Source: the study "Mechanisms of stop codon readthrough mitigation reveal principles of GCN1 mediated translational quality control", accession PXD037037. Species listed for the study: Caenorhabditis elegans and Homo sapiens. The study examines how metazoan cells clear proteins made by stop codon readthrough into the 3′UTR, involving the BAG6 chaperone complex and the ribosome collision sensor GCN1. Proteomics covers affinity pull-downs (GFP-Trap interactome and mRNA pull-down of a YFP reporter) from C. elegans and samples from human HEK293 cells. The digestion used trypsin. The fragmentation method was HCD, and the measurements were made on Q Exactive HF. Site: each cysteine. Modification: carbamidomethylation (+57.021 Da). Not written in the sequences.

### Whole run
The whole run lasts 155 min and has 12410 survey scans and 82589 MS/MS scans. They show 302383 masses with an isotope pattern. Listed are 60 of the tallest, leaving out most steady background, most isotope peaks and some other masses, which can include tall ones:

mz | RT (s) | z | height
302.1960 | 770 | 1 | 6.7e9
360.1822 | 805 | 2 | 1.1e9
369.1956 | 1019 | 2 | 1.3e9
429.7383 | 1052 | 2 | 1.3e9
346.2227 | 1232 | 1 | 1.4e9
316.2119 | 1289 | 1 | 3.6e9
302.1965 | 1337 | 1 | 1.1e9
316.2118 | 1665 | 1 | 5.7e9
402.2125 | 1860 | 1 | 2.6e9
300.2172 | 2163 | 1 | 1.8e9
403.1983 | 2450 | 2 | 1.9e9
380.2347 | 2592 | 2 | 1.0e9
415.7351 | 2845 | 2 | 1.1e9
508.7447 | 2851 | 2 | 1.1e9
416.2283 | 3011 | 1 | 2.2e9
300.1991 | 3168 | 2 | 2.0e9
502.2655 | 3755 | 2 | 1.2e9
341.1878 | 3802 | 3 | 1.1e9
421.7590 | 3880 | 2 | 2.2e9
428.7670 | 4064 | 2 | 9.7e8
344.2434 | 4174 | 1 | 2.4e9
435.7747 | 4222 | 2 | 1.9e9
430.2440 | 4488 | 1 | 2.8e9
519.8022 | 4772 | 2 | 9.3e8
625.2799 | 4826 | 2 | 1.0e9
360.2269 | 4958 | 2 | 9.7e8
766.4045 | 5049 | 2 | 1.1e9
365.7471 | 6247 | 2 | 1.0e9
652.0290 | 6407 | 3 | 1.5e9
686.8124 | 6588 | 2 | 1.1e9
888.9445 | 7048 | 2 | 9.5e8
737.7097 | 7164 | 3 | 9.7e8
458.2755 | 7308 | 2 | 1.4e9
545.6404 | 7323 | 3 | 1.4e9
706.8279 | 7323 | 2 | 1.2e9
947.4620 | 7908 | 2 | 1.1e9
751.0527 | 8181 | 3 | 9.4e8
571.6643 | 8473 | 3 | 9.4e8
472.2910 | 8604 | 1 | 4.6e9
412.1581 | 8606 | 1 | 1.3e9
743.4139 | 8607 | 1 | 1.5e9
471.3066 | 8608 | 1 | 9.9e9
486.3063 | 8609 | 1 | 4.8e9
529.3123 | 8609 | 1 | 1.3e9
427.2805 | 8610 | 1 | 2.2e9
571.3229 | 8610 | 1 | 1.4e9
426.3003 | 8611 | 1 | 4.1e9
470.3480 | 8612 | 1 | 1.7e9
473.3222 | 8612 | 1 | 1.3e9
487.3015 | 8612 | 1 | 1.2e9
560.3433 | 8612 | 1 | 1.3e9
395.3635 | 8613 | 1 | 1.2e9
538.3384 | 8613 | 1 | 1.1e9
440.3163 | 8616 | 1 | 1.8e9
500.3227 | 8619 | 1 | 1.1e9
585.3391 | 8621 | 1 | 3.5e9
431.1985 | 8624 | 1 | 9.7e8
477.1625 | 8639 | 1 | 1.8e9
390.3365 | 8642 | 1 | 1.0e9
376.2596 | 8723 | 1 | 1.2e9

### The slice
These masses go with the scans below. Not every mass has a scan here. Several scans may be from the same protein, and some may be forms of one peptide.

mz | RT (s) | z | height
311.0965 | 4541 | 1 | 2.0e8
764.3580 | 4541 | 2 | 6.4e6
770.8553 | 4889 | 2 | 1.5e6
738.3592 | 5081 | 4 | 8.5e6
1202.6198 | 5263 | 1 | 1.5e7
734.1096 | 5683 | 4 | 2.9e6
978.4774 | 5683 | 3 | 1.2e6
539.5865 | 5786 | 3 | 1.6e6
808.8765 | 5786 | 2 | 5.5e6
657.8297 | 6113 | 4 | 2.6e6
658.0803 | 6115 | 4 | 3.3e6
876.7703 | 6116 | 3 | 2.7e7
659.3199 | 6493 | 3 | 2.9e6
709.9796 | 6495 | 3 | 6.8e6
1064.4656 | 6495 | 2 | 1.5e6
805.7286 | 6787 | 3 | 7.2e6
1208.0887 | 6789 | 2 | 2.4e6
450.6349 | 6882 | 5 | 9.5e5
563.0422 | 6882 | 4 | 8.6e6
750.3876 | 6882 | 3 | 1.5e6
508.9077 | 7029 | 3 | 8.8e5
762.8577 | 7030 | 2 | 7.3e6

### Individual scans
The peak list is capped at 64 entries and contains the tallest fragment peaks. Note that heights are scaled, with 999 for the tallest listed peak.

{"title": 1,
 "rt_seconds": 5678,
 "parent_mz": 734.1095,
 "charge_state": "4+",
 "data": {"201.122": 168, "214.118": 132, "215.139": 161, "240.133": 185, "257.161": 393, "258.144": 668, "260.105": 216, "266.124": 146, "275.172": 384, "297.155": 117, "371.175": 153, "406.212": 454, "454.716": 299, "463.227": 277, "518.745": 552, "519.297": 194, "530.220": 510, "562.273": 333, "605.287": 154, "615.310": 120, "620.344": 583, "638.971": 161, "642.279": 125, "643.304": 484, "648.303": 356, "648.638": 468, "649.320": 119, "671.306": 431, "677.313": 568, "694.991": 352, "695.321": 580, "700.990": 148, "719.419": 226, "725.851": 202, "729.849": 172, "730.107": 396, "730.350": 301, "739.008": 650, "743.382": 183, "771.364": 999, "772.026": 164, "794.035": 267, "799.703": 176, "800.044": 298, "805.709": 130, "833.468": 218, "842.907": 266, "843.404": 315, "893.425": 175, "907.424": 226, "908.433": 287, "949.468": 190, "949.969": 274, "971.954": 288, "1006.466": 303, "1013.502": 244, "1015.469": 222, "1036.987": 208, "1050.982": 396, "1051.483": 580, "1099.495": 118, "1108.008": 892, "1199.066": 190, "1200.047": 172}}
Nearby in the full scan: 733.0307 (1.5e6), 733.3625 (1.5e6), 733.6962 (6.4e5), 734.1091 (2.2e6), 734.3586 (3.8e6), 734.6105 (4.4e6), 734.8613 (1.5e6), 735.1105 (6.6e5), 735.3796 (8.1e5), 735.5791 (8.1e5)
ID: RDEELQHQLTRYDEESANVTLMQK
Conf.: almost certain, 99%
From: Myosin-11 (nmy-1, Q20641)
Ion assignments: {"275.172": "y2", "406.212": "y3", "519.297": "y4", "620.344": "y5", "719.419": "y6", "949.468": "y16++", "1013.502": "y17++", "530.220": "b4", "643.304": "b5", "771.364": "b6", "908.433": "b7", "454.716": "b7++", "518.745": "b8++", "842.907": "b13++", "562.273": "b13+++", "907.424": "b14++", "605.287": "b14+++", "971.954": "b15++", "648.303": "b15+++", "1015.469": "b16++", "677.313": "b16+++", "1050.982": "b17++", "700.990": "b17+++", "1108.008": "b18++", "739.008": "b18+++", "772.026": "b19+++", "805.709": "b20+++", "843.404": "b21+++", "257.161": "y2-H2O", "258.144": "y2-NH3", "1006.466": "b16-H2O++", "1099.495": "b18-NH3++", "1199.066": "b20-H2O++", "615.310": "a5", "729.849": "precursor-NH3++++", "201.122": "internal-VT", "214.118": "internal-NV", "215.139": "internal-LT", "260.105": "internal-MQ", "266.124": "internal-QH", "648.638": "b15+++ isotope", "949.969": "y16++ isotope", "1051.483": "b17++ isotope"}

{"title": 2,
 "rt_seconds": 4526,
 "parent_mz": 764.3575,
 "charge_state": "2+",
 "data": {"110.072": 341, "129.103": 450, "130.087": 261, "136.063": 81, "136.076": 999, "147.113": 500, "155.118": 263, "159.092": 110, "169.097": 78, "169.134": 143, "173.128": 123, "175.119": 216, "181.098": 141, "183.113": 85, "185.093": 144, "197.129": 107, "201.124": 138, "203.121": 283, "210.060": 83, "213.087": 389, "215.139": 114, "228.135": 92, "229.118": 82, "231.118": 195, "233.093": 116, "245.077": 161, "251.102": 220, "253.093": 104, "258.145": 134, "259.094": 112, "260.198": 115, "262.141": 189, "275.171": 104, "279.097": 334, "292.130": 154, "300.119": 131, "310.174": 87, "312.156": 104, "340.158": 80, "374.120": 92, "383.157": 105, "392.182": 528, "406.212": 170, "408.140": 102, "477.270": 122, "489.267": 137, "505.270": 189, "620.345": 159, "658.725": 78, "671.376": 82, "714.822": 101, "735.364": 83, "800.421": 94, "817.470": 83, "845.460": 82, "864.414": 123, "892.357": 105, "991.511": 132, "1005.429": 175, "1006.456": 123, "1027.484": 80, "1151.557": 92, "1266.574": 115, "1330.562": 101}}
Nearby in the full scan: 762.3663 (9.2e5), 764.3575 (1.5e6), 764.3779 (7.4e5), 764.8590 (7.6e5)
Compared with scan 1, this peptide measures about 1405.71 Da lighter. Shared peaks include that scan's y2, y3 and y5.
ID: YDEESANVTLMQK
Conf.: almost certain, 99%
From: Myosin-11 (nmy-1, Q20641)
Ion assignments: {"147.113": "y1", "275.171": "y2", "406.212": "y3", "620.345": "y5", "279.097": "b2", "408.140": "b3", "129.103": "y1-H2O", "130.087": "y1-NH3", "258.145": "y2-NH3", "251.102": "a2", "374.120": "internal-DEE", "136.076": "Imm-Y"}

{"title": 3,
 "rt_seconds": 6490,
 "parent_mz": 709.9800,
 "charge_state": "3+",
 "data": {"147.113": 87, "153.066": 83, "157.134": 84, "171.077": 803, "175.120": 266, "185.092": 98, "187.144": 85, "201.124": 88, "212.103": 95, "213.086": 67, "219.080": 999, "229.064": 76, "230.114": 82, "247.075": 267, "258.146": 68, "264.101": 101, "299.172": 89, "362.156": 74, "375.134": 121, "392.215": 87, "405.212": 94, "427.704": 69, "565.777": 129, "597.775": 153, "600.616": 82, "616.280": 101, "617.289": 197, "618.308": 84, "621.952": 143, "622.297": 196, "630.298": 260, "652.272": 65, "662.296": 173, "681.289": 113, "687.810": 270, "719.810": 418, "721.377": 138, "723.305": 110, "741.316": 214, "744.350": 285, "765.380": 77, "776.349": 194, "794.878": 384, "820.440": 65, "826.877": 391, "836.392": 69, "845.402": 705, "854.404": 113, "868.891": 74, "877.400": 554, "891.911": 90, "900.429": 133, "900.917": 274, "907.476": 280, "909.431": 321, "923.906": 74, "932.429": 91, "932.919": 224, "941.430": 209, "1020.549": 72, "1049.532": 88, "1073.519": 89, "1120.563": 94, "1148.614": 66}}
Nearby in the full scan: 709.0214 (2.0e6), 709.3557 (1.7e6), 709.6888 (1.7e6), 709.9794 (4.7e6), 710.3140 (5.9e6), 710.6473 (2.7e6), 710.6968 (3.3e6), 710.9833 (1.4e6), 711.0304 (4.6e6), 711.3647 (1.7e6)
ID: DMQTTIDELREDM[Oxidation]ETER
Conf.: almost certain, 99%
From: Myosin-11 (nmy-1, Q20641)
Ion assignments: {"175.120": "y1", "405.212": "y3", "681.289": "y5", "597.775": "y9++", "662.296": "y10++", "719.810": "y11++", "776.349": "y12++", "826.877": "y13++", "877.400": "y14++", "941.430": "y15++", "247.075": "b2", "375.134": "b3", "617.289": "y5-CH4SO", "565.777": "y9-CH4SO++", "630.298": "y10-CH4SO++", "687.810": "y11-CH4SO++", "744.350": "y12-CH4SO++", "794.878": "y13-CH4SO++", "845.402": "y14-CH4SO++", "868.891": "y14-NH3++", "909.431": "y15-CH4SO++", "932.429": "y15-H2O++", "932.919": "y15-NH3++", "229.064": "b2-H2O", "219.080": "a2"}

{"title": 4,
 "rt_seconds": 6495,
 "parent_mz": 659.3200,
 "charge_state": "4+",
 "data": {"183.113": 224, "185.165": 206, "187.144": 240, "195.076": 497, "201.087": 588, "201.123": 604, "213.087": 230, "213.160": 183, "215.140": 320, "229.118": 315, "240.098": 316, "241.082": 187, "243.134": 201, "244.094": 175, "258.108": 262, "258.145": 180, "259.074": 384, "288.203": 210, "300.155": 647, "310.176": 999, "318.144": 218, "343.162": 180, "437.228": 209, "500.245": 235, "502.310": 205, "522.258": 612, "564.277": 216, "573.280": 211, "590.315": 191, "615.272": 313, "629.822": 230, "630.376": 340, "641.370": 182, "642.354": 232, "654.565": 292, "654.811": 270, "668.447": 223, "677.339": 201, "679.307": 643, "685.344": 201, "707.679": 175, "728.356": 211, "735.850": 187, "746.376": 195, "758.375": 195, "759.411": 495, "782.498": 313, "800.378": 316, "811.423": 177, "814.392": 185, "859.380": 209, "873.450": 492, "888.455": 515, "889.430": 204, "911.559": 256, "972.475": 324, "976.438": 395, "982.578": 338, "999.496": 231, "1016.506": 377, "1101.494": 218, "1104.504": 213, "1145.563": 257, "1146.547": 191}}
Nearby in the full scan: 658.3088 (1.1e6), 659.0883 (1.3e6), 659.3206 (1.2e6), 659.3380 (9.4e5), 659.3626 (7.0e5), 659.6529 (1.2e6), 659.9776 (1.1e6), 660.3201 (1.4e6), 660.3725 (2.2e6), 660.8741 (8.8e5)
ID: QM[Oxidation]ETVRDLEEQLEQEEQARQK selected as M+1
Conf.: highly likely, 90%
From: Myosin-11 (nmy-1, Q20641)
Ion assignments: {"502.310": "y4", "630.376": "y5", "759.411": "y6", "888.455": "y7", "1016.506": "y8", "1145.563": "y9", "573.280": "y9++", "629.822": "y10++", "758.375": "y12++", "258.145": "y2-NH3", "999.496": "y8-NH3", "500.245": "y8-NH3++", "564.277": "y9-H2O++", "685.344": "y11-NH3++", "814.392": "y13-NH3++", "259.074": "b2-NH3", "1101.494": "b9-NH3", "615.272": "b10-H2O++", "679.307": "b11-H2O++", "735.850": "b12-H2O++", "800.378": "b13-H2O++", "654.565": "precursor-H2O++++", "654.811": "precursor-NH3++++"}

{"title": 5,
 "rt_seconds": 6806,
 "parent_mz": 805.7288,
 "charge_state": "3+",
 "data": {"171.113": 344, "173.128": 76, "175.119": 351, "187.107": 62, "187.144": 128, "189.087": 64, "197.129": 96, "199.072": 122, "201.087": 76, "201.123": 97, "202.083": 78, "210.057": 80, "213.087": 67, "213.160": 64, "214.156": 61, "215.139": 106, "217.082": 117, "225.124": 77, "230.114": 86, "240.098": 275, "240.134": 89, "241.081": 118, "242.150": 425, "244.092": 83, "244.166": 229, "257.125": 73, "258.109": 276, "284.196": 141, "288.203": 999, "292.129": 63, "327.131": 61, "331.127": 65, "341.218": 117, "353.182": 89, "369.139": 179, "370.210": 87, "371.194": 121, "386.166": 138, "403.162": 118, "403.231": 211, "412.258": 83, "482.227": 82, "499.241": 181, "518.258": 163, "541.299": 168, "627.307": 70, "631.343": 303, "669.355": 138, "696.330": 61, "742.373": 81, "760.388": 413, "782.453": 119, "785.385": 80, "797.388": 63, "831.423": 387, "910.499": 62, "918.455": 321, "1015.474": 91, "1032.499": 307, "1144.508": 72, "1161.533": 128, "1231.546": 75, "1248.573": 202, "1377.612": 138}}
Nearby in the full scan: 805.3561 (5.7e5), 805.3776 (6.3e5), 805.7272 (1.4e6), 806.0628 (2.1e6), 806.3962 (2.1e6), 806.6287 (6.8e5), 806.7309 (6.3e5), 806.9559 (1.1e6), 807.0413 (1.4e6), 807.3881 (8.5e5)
ID: AVIQEQLQQESENSAELDDIR
Conf.: almost certain, 99%
From: Myosin-11 (nmy-1, Q20641)
Ion assignments: {"175.119": "y1", "288.203": "y2", "403.231": "y3", "518.258": "y4", "631.343": "y5", "760.388": "y6", "831.423": "y7", "918.455": "y8", "1032.499": "y9", "1161.533": "y10", "1248.573": "y11", "1377.612": "y12", "171.113": "b2", "284.196": "b3", "412.258": "b4", "541.299": "b5", "669.355": "b6", "910.499": "b8", "742.373": "y6-H2O", "1015.474": "y9-NH3", "1144.508": "y10-NH3", "1231.546": "y11-NH3", "189.087": "internal-ES-CO", "199.072": "internal-ES-H2O", "201.087": "internal-AE", "202.083": "internal-NS", "213.160": "internal-VI", "214.156": "internal-IQ-CO", "217.082": "internal-ES", "230.114": "internal-QE-CO", "240.098": "internal-QE-H2O", "242.150": "internal-IQ", "244.092": "internal-EN", "257.125": "internal-QQ", "258.109": "internal-QE", "331.127": "internal-SEN", "341.218": "internal-VIQ", "353.182": "internal-IQE-H2O", "370.210": "internal-QLQ", "371.194": "internal-IQE", "386.166": "internal-QEQ"}

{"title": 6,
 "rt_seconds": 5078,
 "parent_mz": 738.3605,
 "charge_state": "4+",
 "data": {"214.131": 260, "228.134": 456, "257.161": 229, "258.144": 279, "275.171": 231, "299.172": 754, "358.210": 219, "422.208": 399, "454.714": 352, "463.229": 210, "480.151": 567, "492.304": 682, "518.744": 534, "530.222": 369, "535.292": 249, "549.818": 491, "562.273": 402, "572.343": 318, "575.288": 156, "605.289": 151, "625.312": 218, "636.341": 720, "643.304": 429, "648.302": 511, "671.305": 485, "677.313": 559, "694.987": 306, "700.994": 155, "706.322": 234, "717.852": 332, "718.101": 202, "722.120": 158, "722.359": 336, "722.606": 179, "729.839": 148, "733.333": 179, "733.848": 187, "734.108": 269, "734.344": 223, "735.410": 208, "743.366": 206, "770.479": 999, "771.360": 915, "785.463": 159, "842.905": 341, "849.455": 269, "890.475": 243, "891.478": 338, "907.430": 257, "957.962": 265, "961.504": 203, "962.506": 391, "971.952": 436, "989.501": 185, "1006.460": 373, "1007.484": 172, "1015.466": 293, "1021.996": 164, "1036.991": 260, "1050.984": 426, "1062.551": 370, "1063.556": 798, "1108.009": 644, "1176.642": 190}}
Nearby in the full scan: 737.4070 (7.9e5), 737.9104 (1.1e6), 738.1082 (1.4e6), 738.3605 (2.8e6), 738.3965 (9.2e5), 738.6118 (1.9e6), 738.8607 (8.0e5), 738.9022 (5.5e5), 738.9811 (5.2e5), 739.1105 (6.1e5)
ID: RDEELQHQLTRYDEESANVTLM[Oxidation]QK selected as M+1
Conf.: almost certain, 99%
From: Myosin-11 (nmy-1, Q20641)
Ion assignments: {"275.171": "y2", "422.208": "y3", "535.292": "y4", "636.341": "y5", "735.410": "y6", "849.455": "y7", "530.222": "b4", "643.304": "b5", "771.360": "b6", "454.714": "b7++", "518.744": "b8++", "575.288": "b9++", "842.905": "b13++", "562.273": "b13+++", "907.430": "b14++", "605.289": "b14+++", "971.952": "b15++", "648.302": "b15+++", "1015.466": "b16++", "677.313": "b16+++", "1050.984": "b17++", "700.994": "b17+++", "1108.009": "b18++", "257.161": "y2-H2O", "258.144": "y2-NH3", "358.210": "y3-CH4SO", "572.343": "y5-CH4SO", "989.501": "y9-H2O", "1006.460": "b16-H2O++", "743.366": "a6", "733.848": "precursor-NH3++++"}

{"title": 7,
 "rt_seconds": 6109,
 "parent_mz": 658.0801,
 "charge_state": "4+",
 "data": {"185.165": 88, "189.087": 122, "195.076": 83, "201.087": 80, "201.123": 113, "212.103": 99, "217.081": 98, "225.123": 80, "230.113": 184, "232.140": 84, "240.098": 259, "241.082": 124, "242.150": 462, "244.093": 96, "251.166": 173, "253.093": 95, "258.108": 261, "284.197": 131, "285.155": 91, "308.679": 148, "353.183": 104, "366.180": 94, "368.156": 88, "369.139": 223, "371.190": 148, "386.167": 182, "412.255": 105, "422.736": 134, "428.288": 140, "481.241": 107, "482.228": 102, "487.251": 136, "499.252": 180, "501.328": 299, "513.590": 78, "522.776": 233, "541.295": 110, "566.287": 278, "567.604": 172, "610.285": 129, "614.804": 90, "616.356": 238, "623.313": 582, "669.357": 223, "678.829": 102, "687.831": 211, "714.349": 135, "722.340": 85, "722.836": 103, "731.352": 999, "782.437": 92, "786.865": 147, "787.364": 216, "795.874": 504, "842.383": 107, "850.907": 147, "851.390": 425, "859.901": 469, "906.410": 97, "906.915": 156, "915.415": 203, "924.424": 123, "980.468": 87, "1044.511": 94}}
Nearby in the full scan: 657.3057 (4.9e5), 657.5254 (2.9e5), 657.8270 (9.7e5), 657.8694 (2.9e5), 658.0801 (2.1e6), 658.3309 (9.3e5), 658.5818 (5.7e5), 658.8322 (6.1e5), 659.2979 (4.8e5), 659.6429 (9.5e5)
ID: AVIQEQLQQESENSAELDDIRGR selected as M+1
Conf.: almost certain, 99%
From: Myosin-11 (nmy-1, Q20641)
Ion assignments: {"232.140": "y2", "501.328": "y4", "251.166": "y4++", "616.356": "y5", "308.679": "y5++", "422.736": "y7++", "487.251": "y8++", "522.776": "y9++", "566.287": "y10++", "623.313": "y11++", "687.831": "y12++", "731.352": "y13++", "795.874": "y14++", "859.901": "y15++", "980.468": "y17++", "1044.511": "y18++", "284.197": "b3", "412.255": "b4", "541.295": "b5", "669.357": "b6", "782.437": "b7", "714.349": "y6-NH3", "614.804": "y11-NH3++", "678.829": "y12-H2O++", "722.340": "y13-H2O++", "722.836": "y13-NH3++", "786.865": "y14-H2O++", "787.364": "y14-NH3++", "850.907": "y15-H2O++", "851.390": "y15-NH3++", "915.415": "y16-NH3++", "189.087": "internal-ES-CO", "201.087": "internal-AE", "217.081": "internal-ES", "230.113": "internal-QE-CO", "240.098": "internal-QE-H2O", "242.150": "internal-IQ", "244.093": "internal-EN", "258.108": "internal-QE", "353.183": "internal-IQE-H2O", "368.156": "internal-QEQ-H2O", "371.190": "internal-IQE", "386.167": "internal-QEQ", "499.252": "internal-IQEQ"}

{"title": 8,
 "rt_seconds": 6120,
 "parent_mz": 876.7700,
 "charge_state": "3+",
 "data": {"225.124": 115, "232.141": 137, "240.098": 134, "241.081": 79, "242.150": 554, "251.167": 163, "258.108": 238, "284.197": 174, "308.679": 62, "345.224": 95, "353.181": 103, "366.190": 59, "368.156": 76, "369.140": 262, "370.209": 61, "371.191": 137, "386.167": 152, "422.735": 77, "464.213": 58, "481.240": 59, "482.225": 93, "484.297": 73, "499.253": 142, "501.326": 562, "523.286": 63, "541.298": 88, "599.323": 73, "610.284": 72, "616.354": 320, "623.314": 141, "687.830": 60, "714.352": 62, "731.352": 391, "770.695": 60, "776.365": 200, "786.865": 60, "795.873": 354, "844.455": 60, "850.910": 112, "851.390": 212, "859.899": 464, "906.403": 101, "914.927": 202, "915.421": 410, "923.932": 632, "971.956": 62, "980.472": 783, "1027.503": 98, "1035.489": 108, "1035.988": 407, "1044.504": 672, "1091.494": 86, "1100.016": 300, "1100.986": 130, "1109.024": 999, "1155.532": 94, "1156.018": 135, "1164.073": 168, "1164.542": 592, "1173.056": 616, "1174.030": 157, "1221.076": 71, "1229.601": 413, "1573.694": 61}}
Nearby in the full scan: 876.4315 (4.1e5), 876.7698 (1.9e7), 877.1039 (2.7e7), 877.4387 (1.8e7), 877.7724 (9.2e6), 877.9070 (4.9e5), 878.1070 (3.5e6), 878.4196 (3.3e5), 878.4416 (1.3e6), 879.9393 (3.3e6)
Relative to scan 5, the neutral mass is about 213.12 Da heavier. Shared peaks include that scan's b3 and b5. Moved by the same mass: scan 5's y2 to 501.326 (y4 here), y3 to 616.354 (y5 here).
ID: AVIQEQLQQESENSAELDDIRGR
Conf.: almost certain, 99%
From: Myosin-11 (nmy-1, Q20641)
Ion assignments: {"232.141": "y2", "501.326": "y4", "251.167": "y4++", "616.354": "y5", "308.679": "y5++", "366.190": "y6++", "422.735": "y7++", "623.314": "y11++", "687.830": "y12++", "731.352": "y13++", "795.873": "y14++", "859.899": "y15++", "923.932": "y16++", "980.472": "y17++", "1044.504": "y18++", "1109.024": "y19++", "1173.056": "y20++", "1229.601": "y21++", "284.197": "b3", "541.298": "b5", "484.297": "y4-NH3", "599.323": "y5-NH3", "714.352": "y6-NH3", "786.865": "y14-H2O++", "851.390": "y15-NH3++", "914.927": "y16-H2O++", "915.421": "y16-NH3++", "971.956": "y17-NH3++", "1035.489": "y18-H2O++", "1035.988": "y18-NH3++", "1100.016": "y19-H2O++", "1164.542": "y20-NH3++", "1221.076": "y21-NH3++", "523.286": "b5-H2O", "240.098": "internal-QE-H2O", "242.150": "internal-IQ", "258.108": "internal-QE", "353.181": "internal-IQE-H2O", "368.156": "internal-QEQ-H2O", "370.209": "internal-QLQ", "371.191": "internal-IQE", "386.167": "internal-QEQ", "499.253": "internal-IQEQ"}

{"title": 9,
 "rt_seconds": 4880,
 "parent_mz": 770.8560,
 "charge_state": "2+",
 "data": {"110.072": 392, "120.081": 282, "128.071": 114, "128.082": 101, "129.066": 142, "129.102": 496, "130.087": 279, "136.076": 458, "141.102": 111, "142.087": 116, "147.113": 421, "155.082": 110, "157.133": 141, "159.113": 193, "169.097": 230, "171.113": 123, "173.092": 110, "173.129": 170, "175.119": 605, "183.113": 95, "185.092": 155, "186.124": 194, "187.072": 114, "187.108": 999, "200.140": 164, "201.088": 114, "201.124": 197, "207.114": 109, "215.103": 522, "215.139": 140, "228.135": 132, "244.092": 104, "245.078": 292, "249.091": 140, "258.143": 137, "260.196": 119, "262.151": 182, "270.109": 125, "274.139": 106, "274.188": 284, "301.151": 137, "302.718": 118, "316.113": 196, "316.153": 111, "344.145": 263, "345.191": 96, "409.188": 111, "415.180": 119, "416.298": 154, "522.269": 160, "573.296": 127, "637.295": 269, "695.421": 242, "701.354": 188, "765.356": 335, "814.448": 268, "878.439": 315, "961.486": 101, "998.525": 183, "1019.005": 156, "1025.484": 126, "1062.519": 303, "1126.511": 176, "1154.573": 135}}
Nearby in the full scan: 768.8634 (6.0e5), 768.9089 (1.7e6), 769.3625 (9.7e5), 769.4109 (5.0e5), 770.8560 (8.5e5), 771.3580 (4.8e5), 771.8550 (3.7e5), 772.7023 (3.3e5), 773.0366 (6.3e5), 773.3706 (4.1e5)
ID: VDEATM[Oxidation]LQDLM[Oxidation]SR
Conf.: almost certain, 99%
From: Myosin-11 (nmy-1, Q20641)
Ion assignments: {"175.119": "y1", "262.151": "y2", "409.188": "y3", "522.269": "y4", "637.295": "y5", "765.356": "y6", "878.439": "y7", "1025.484": "y8", "1126.511": "y9", "215.103": "b2", "344.145": "b3", "415.180": "b4", "573.296": "y5-CH4SO", "701.354": "y6-CH4SO", "1062.519": "y9-CH4SO", "187.108": "a2", "316.153": "a3", "316.113": "internal-DEA"}

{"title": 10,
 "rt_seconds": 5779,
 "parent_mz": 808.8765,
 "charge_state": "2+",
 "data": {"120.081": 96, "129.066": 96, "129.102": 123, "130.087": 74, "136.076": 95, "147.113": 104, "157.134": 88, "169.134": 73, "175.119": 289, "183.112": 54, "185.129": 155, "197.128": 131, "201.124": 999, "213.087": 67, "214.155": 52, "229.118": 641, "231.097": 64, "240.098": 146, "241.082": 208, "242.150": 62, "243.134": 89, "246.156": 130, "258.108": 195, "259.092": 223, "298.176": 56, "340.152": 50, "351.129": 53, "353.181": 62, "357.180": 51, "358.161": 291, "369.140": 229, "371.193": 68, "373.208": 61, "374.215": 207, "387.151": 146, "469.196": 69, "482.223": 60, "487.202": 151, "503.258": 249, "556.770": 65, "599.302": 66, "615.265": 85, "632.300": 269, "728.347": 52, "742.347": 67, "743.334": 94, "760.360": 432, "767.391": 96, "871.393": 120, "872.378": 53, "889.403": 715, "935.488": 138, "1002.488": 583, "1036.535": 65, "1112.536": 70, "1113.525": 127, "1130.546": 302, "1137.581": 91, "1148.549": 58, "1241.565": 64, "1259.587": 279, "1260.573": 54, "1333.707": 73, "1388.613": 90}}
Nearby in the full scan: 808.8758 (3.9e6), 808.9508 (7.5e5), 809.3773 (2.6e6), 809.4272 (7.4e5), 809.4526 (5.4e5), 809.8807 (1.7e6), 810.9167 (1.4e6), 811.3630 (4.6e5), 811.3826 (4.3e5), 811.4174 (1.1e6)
ID: DLEEQLEQEEQAR
Conf.: almost certain, 99%
From: Myosin-11 (nmy-1, Q20641)
Ion assignments: {"175.119": "y1", "246.156": "y2", "374.215": "y3", "503.258": "y4", "632.300": "y5", "760.360": "y6", "889.403": "y7", "1002.488": "y8", "1130.546": "y9", "1259.587": "y10", "229.118": "b2", "358.161": "b3", "487.202": "b4", "615.265": "b5", "728.347": "b6", "742.347": "y6-H2O", "743.334": "y6-NH3", "871.393": "y7-H2O", "872.378": "y7-NH3", "1112.536": "y9-H2O", "1113.525": "y9-NH3", "556.770": "y9-H2O++", "340.152": "b3-H2O", "469.196": "b4-H2O", "201.124": "a2", "214.155": "internal-QL-CO", "231.097": "internal-EE-CO", "240.098": "internal-EQ-H2O", "241.082": "internal-EE-H2O", "242.150": "internal-QL", "243.134": "internal-LE", "258.108": "internal-EQ", "259.092": "internal-EE", "353.181": "internal-EQL-H2O", "369.140": "internal-EEQ-H2O", "371.193": "internal-EQL", "387.151": "internal-EEQ"}

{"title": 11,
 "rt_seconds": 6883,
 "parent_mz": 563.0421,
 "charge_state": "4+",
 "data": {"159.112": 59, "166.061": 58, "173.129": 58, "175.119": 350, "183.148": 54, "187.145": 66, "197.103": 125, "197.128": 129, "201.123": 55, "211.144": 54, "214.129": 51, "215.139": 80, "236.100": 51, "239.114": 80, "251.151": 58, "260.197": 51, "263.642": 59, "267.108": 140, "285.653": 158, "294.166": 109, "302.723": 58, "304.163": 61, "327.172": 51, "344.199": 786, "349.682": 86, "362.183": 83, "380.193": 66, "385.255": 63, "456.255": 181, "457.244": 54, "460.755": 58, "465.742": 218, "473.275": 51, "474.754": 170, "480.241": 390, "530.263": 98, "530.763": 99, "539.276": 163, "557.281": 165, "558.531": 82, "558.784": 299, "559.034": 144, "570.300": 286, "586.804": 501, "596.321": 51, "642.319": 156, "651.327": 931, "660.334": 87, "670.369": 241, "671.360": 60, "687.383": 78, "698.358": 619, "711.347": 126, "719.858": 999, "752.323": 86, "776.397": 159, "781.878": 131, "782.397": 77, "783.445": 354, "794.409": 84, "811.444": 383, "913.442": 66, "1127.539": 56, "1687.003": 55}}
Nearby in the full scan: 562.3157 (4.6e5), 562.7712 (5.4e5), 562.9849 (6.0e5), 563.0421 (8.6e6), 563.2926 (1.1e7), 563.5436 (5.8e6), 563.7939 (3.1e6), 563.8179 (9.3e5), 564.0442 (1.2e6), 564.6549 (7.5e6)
ID: GRLENQLHELEQDLNRER
Conf.: almost certain, 99%
From: Myosin-11 (nmy-1, Q20641)
Ion assignments: {"175.119": "y1", "304.163": "y2", "687.383": "y5", "344.199": "y5++", "465.742": "y7++", "530.263": "y8++", "586.804": "y9++", "651.327": "y10++", "719.858": "y11++", "480.241": "y11+++", "776.397": "y12++", "214.129": "b2", "456.255": "b4", "570.300": "b5", "285.653": "b5++", "698.358": "b6", "349.682": "b6++", "811.444": "b7", "474.754": "b8++", "539.276": "b9++", "660.334": "b11++", "781.878": "b13++", "557.281": "y4-NH3", "670.369": "y5-NH3", "913.442": "y7-NH3", "642.319": "y10-H2O++", "711.347": "y11-NH3++", "197.103": "b2-NH3", "794.409": "b7-NH3", "530.763": "b9-NH3++", "783.445": "a7", "558.531": "precursor-H2O++++", "558.784": "precursor-NH3++++", "239.114": "internal-HE-CO", "251.151": "internal-LH", "267.108": "internal-HE", "362.183": "internal-LHE-H2O", "380.193": "internal-LHE", "559.034": "precursor-NH3++++ isotope"}

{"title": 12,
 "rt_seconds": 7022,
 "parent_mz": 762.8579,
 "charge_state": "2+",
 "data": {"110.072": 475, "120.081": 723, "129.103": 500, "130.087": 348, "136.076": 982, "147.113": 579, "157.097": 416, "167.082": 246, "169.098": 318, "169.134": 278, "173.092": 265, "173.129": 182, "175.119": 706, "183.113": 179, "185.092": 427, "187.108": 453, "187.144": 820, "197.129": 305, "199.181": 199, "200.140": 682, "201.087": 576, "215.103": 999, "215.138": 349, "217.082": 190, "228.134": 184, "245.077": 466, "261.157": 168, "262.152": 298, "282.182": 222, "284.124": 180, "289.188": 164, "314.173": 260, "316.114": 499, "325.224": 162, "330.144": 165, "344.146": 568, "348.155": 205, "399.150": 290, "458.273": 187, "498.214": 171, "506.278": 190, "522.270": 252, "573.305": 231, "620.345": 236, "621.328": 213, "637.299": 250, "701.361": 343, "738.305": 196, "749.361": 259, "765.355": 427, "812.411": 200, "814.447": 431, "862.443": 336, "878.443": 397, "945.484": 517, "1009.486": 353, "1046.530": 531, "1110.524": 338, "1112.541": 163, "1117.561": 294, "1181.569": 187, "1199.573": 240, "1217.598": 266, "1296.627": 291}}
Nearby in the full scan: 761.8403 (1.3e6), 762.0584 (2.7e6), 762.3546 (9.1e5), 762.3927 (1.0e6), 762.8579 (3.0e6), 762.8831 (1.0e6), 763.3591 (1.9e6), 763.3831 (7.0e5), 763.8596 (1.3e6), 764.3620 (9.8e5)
Compared with scan 9, this peptide measures about 16.00 Da lighter. Shared peaks include that scan's b2, b3, y1, y2, y4, y5, y6 and y7. Shifted by that mass: that scan's y8 to 1009.486, y9 to 1110.524.
ID: VDEATMLQDLM[Oxidation]SR
Conf.: almost certain, 99%
From: Myosin-11 (nmy-1, Q20641)
Ion assignments: {"175.119": "y1", "262.152": "y2", "522.270": "y4", "637.299": "y5", "765.355": "y6", "878.443": "y7", "1009.486": "y8", "1110.524": "y9", "1181.569": "y10", "215.103": "b2", "344.146": "b3", "458.273": "y4-CH4SO", "701.361": "y6-CH4SO", "814.447": "y7-CH4SO", "945.484": "y8-CH4SO", "1046.530": "y9-CH4SO", "187.108": "a2", "316.114": "internal-DEA"}

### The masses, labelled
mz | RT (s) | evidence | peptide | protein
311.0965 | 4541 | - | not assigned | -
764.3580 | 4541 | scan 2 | YDEESANVTLMQK | nmy-1
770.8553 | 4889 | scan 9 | VDEATM[Oxidation]LQDLM[Oxidation]SR | nmy-1
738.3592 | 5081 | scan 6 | RDEELQHQLTRYDEESANVTLM[Oxidation]QK selected as M+1 | nmy-1
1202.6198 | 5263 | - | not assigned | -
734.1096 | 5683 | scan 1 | RDEELQHQLTRYDEESANVTLMQK | nmy-1
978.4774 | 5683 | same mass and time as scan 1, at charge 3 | RDEELQHQLTRYDEESANVTLMQK | nmy-1
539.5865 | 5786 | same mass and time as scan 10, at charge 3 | DLEEQLEQEEQAR | nmy-1
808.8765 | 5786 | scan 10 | DLEEQLEQEEQAR | nmy-1
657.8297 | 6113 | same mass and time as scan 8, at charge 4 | AVIQEQLQQESENSAELDDIRGR | nmy-1
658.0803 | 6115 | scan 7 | AVIQEQLQQESENSAELDDIRGR selected as M+1 | nmy-1
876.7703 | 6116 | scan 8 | AVIQEQLQQESENSAELDDIRGR | nmy-1
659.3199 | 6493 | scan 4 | QM[Oxidation]ETVRDLEEQLEQEEQARQK selected as M+1 | nmy-1
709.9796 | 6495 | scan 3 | DMQTTIDELREDM[Oxidation]ETER | nmy-1
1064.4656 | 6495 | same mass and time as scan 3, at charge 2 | DMQTTIDELREDM[Oxidation]ETER | nmy-1
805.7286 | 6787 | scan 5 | AVIQEQLQQESENSAELDDIR | nmy-1
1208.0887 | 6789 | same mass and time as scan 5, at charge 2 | AVIQEQLQQESENSAELDDIR | nmy-1
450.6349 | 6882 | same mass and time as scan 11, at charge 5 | GRLENQLHELEQDLNRER | nmy-1
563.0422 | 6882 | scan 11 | GRLENQLHELEQDLNRER | nmy-1
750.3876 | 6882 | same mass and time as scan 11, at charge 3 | GRLENQLHELEQDLNRER | nmy-1
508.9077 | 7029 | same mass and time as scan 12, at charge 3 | VDEATMLQDLM[Oxidation]SR | nmy-1
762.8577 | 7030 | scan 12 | VDEATMLQDLM[Oxidation]SR | nmy-1

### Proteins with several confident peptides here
- Scans 1, 2, 3, 4, 5, 6, 7, 8, 9, 10, 11 and 12: 9 peptides of Myosin-11 (nmy-1, Q20641). These scans cover residues 889-911, 947-967, 1029-1046, 1087-1110, 1114-1130 and 1158-1170 of its 1963 residues.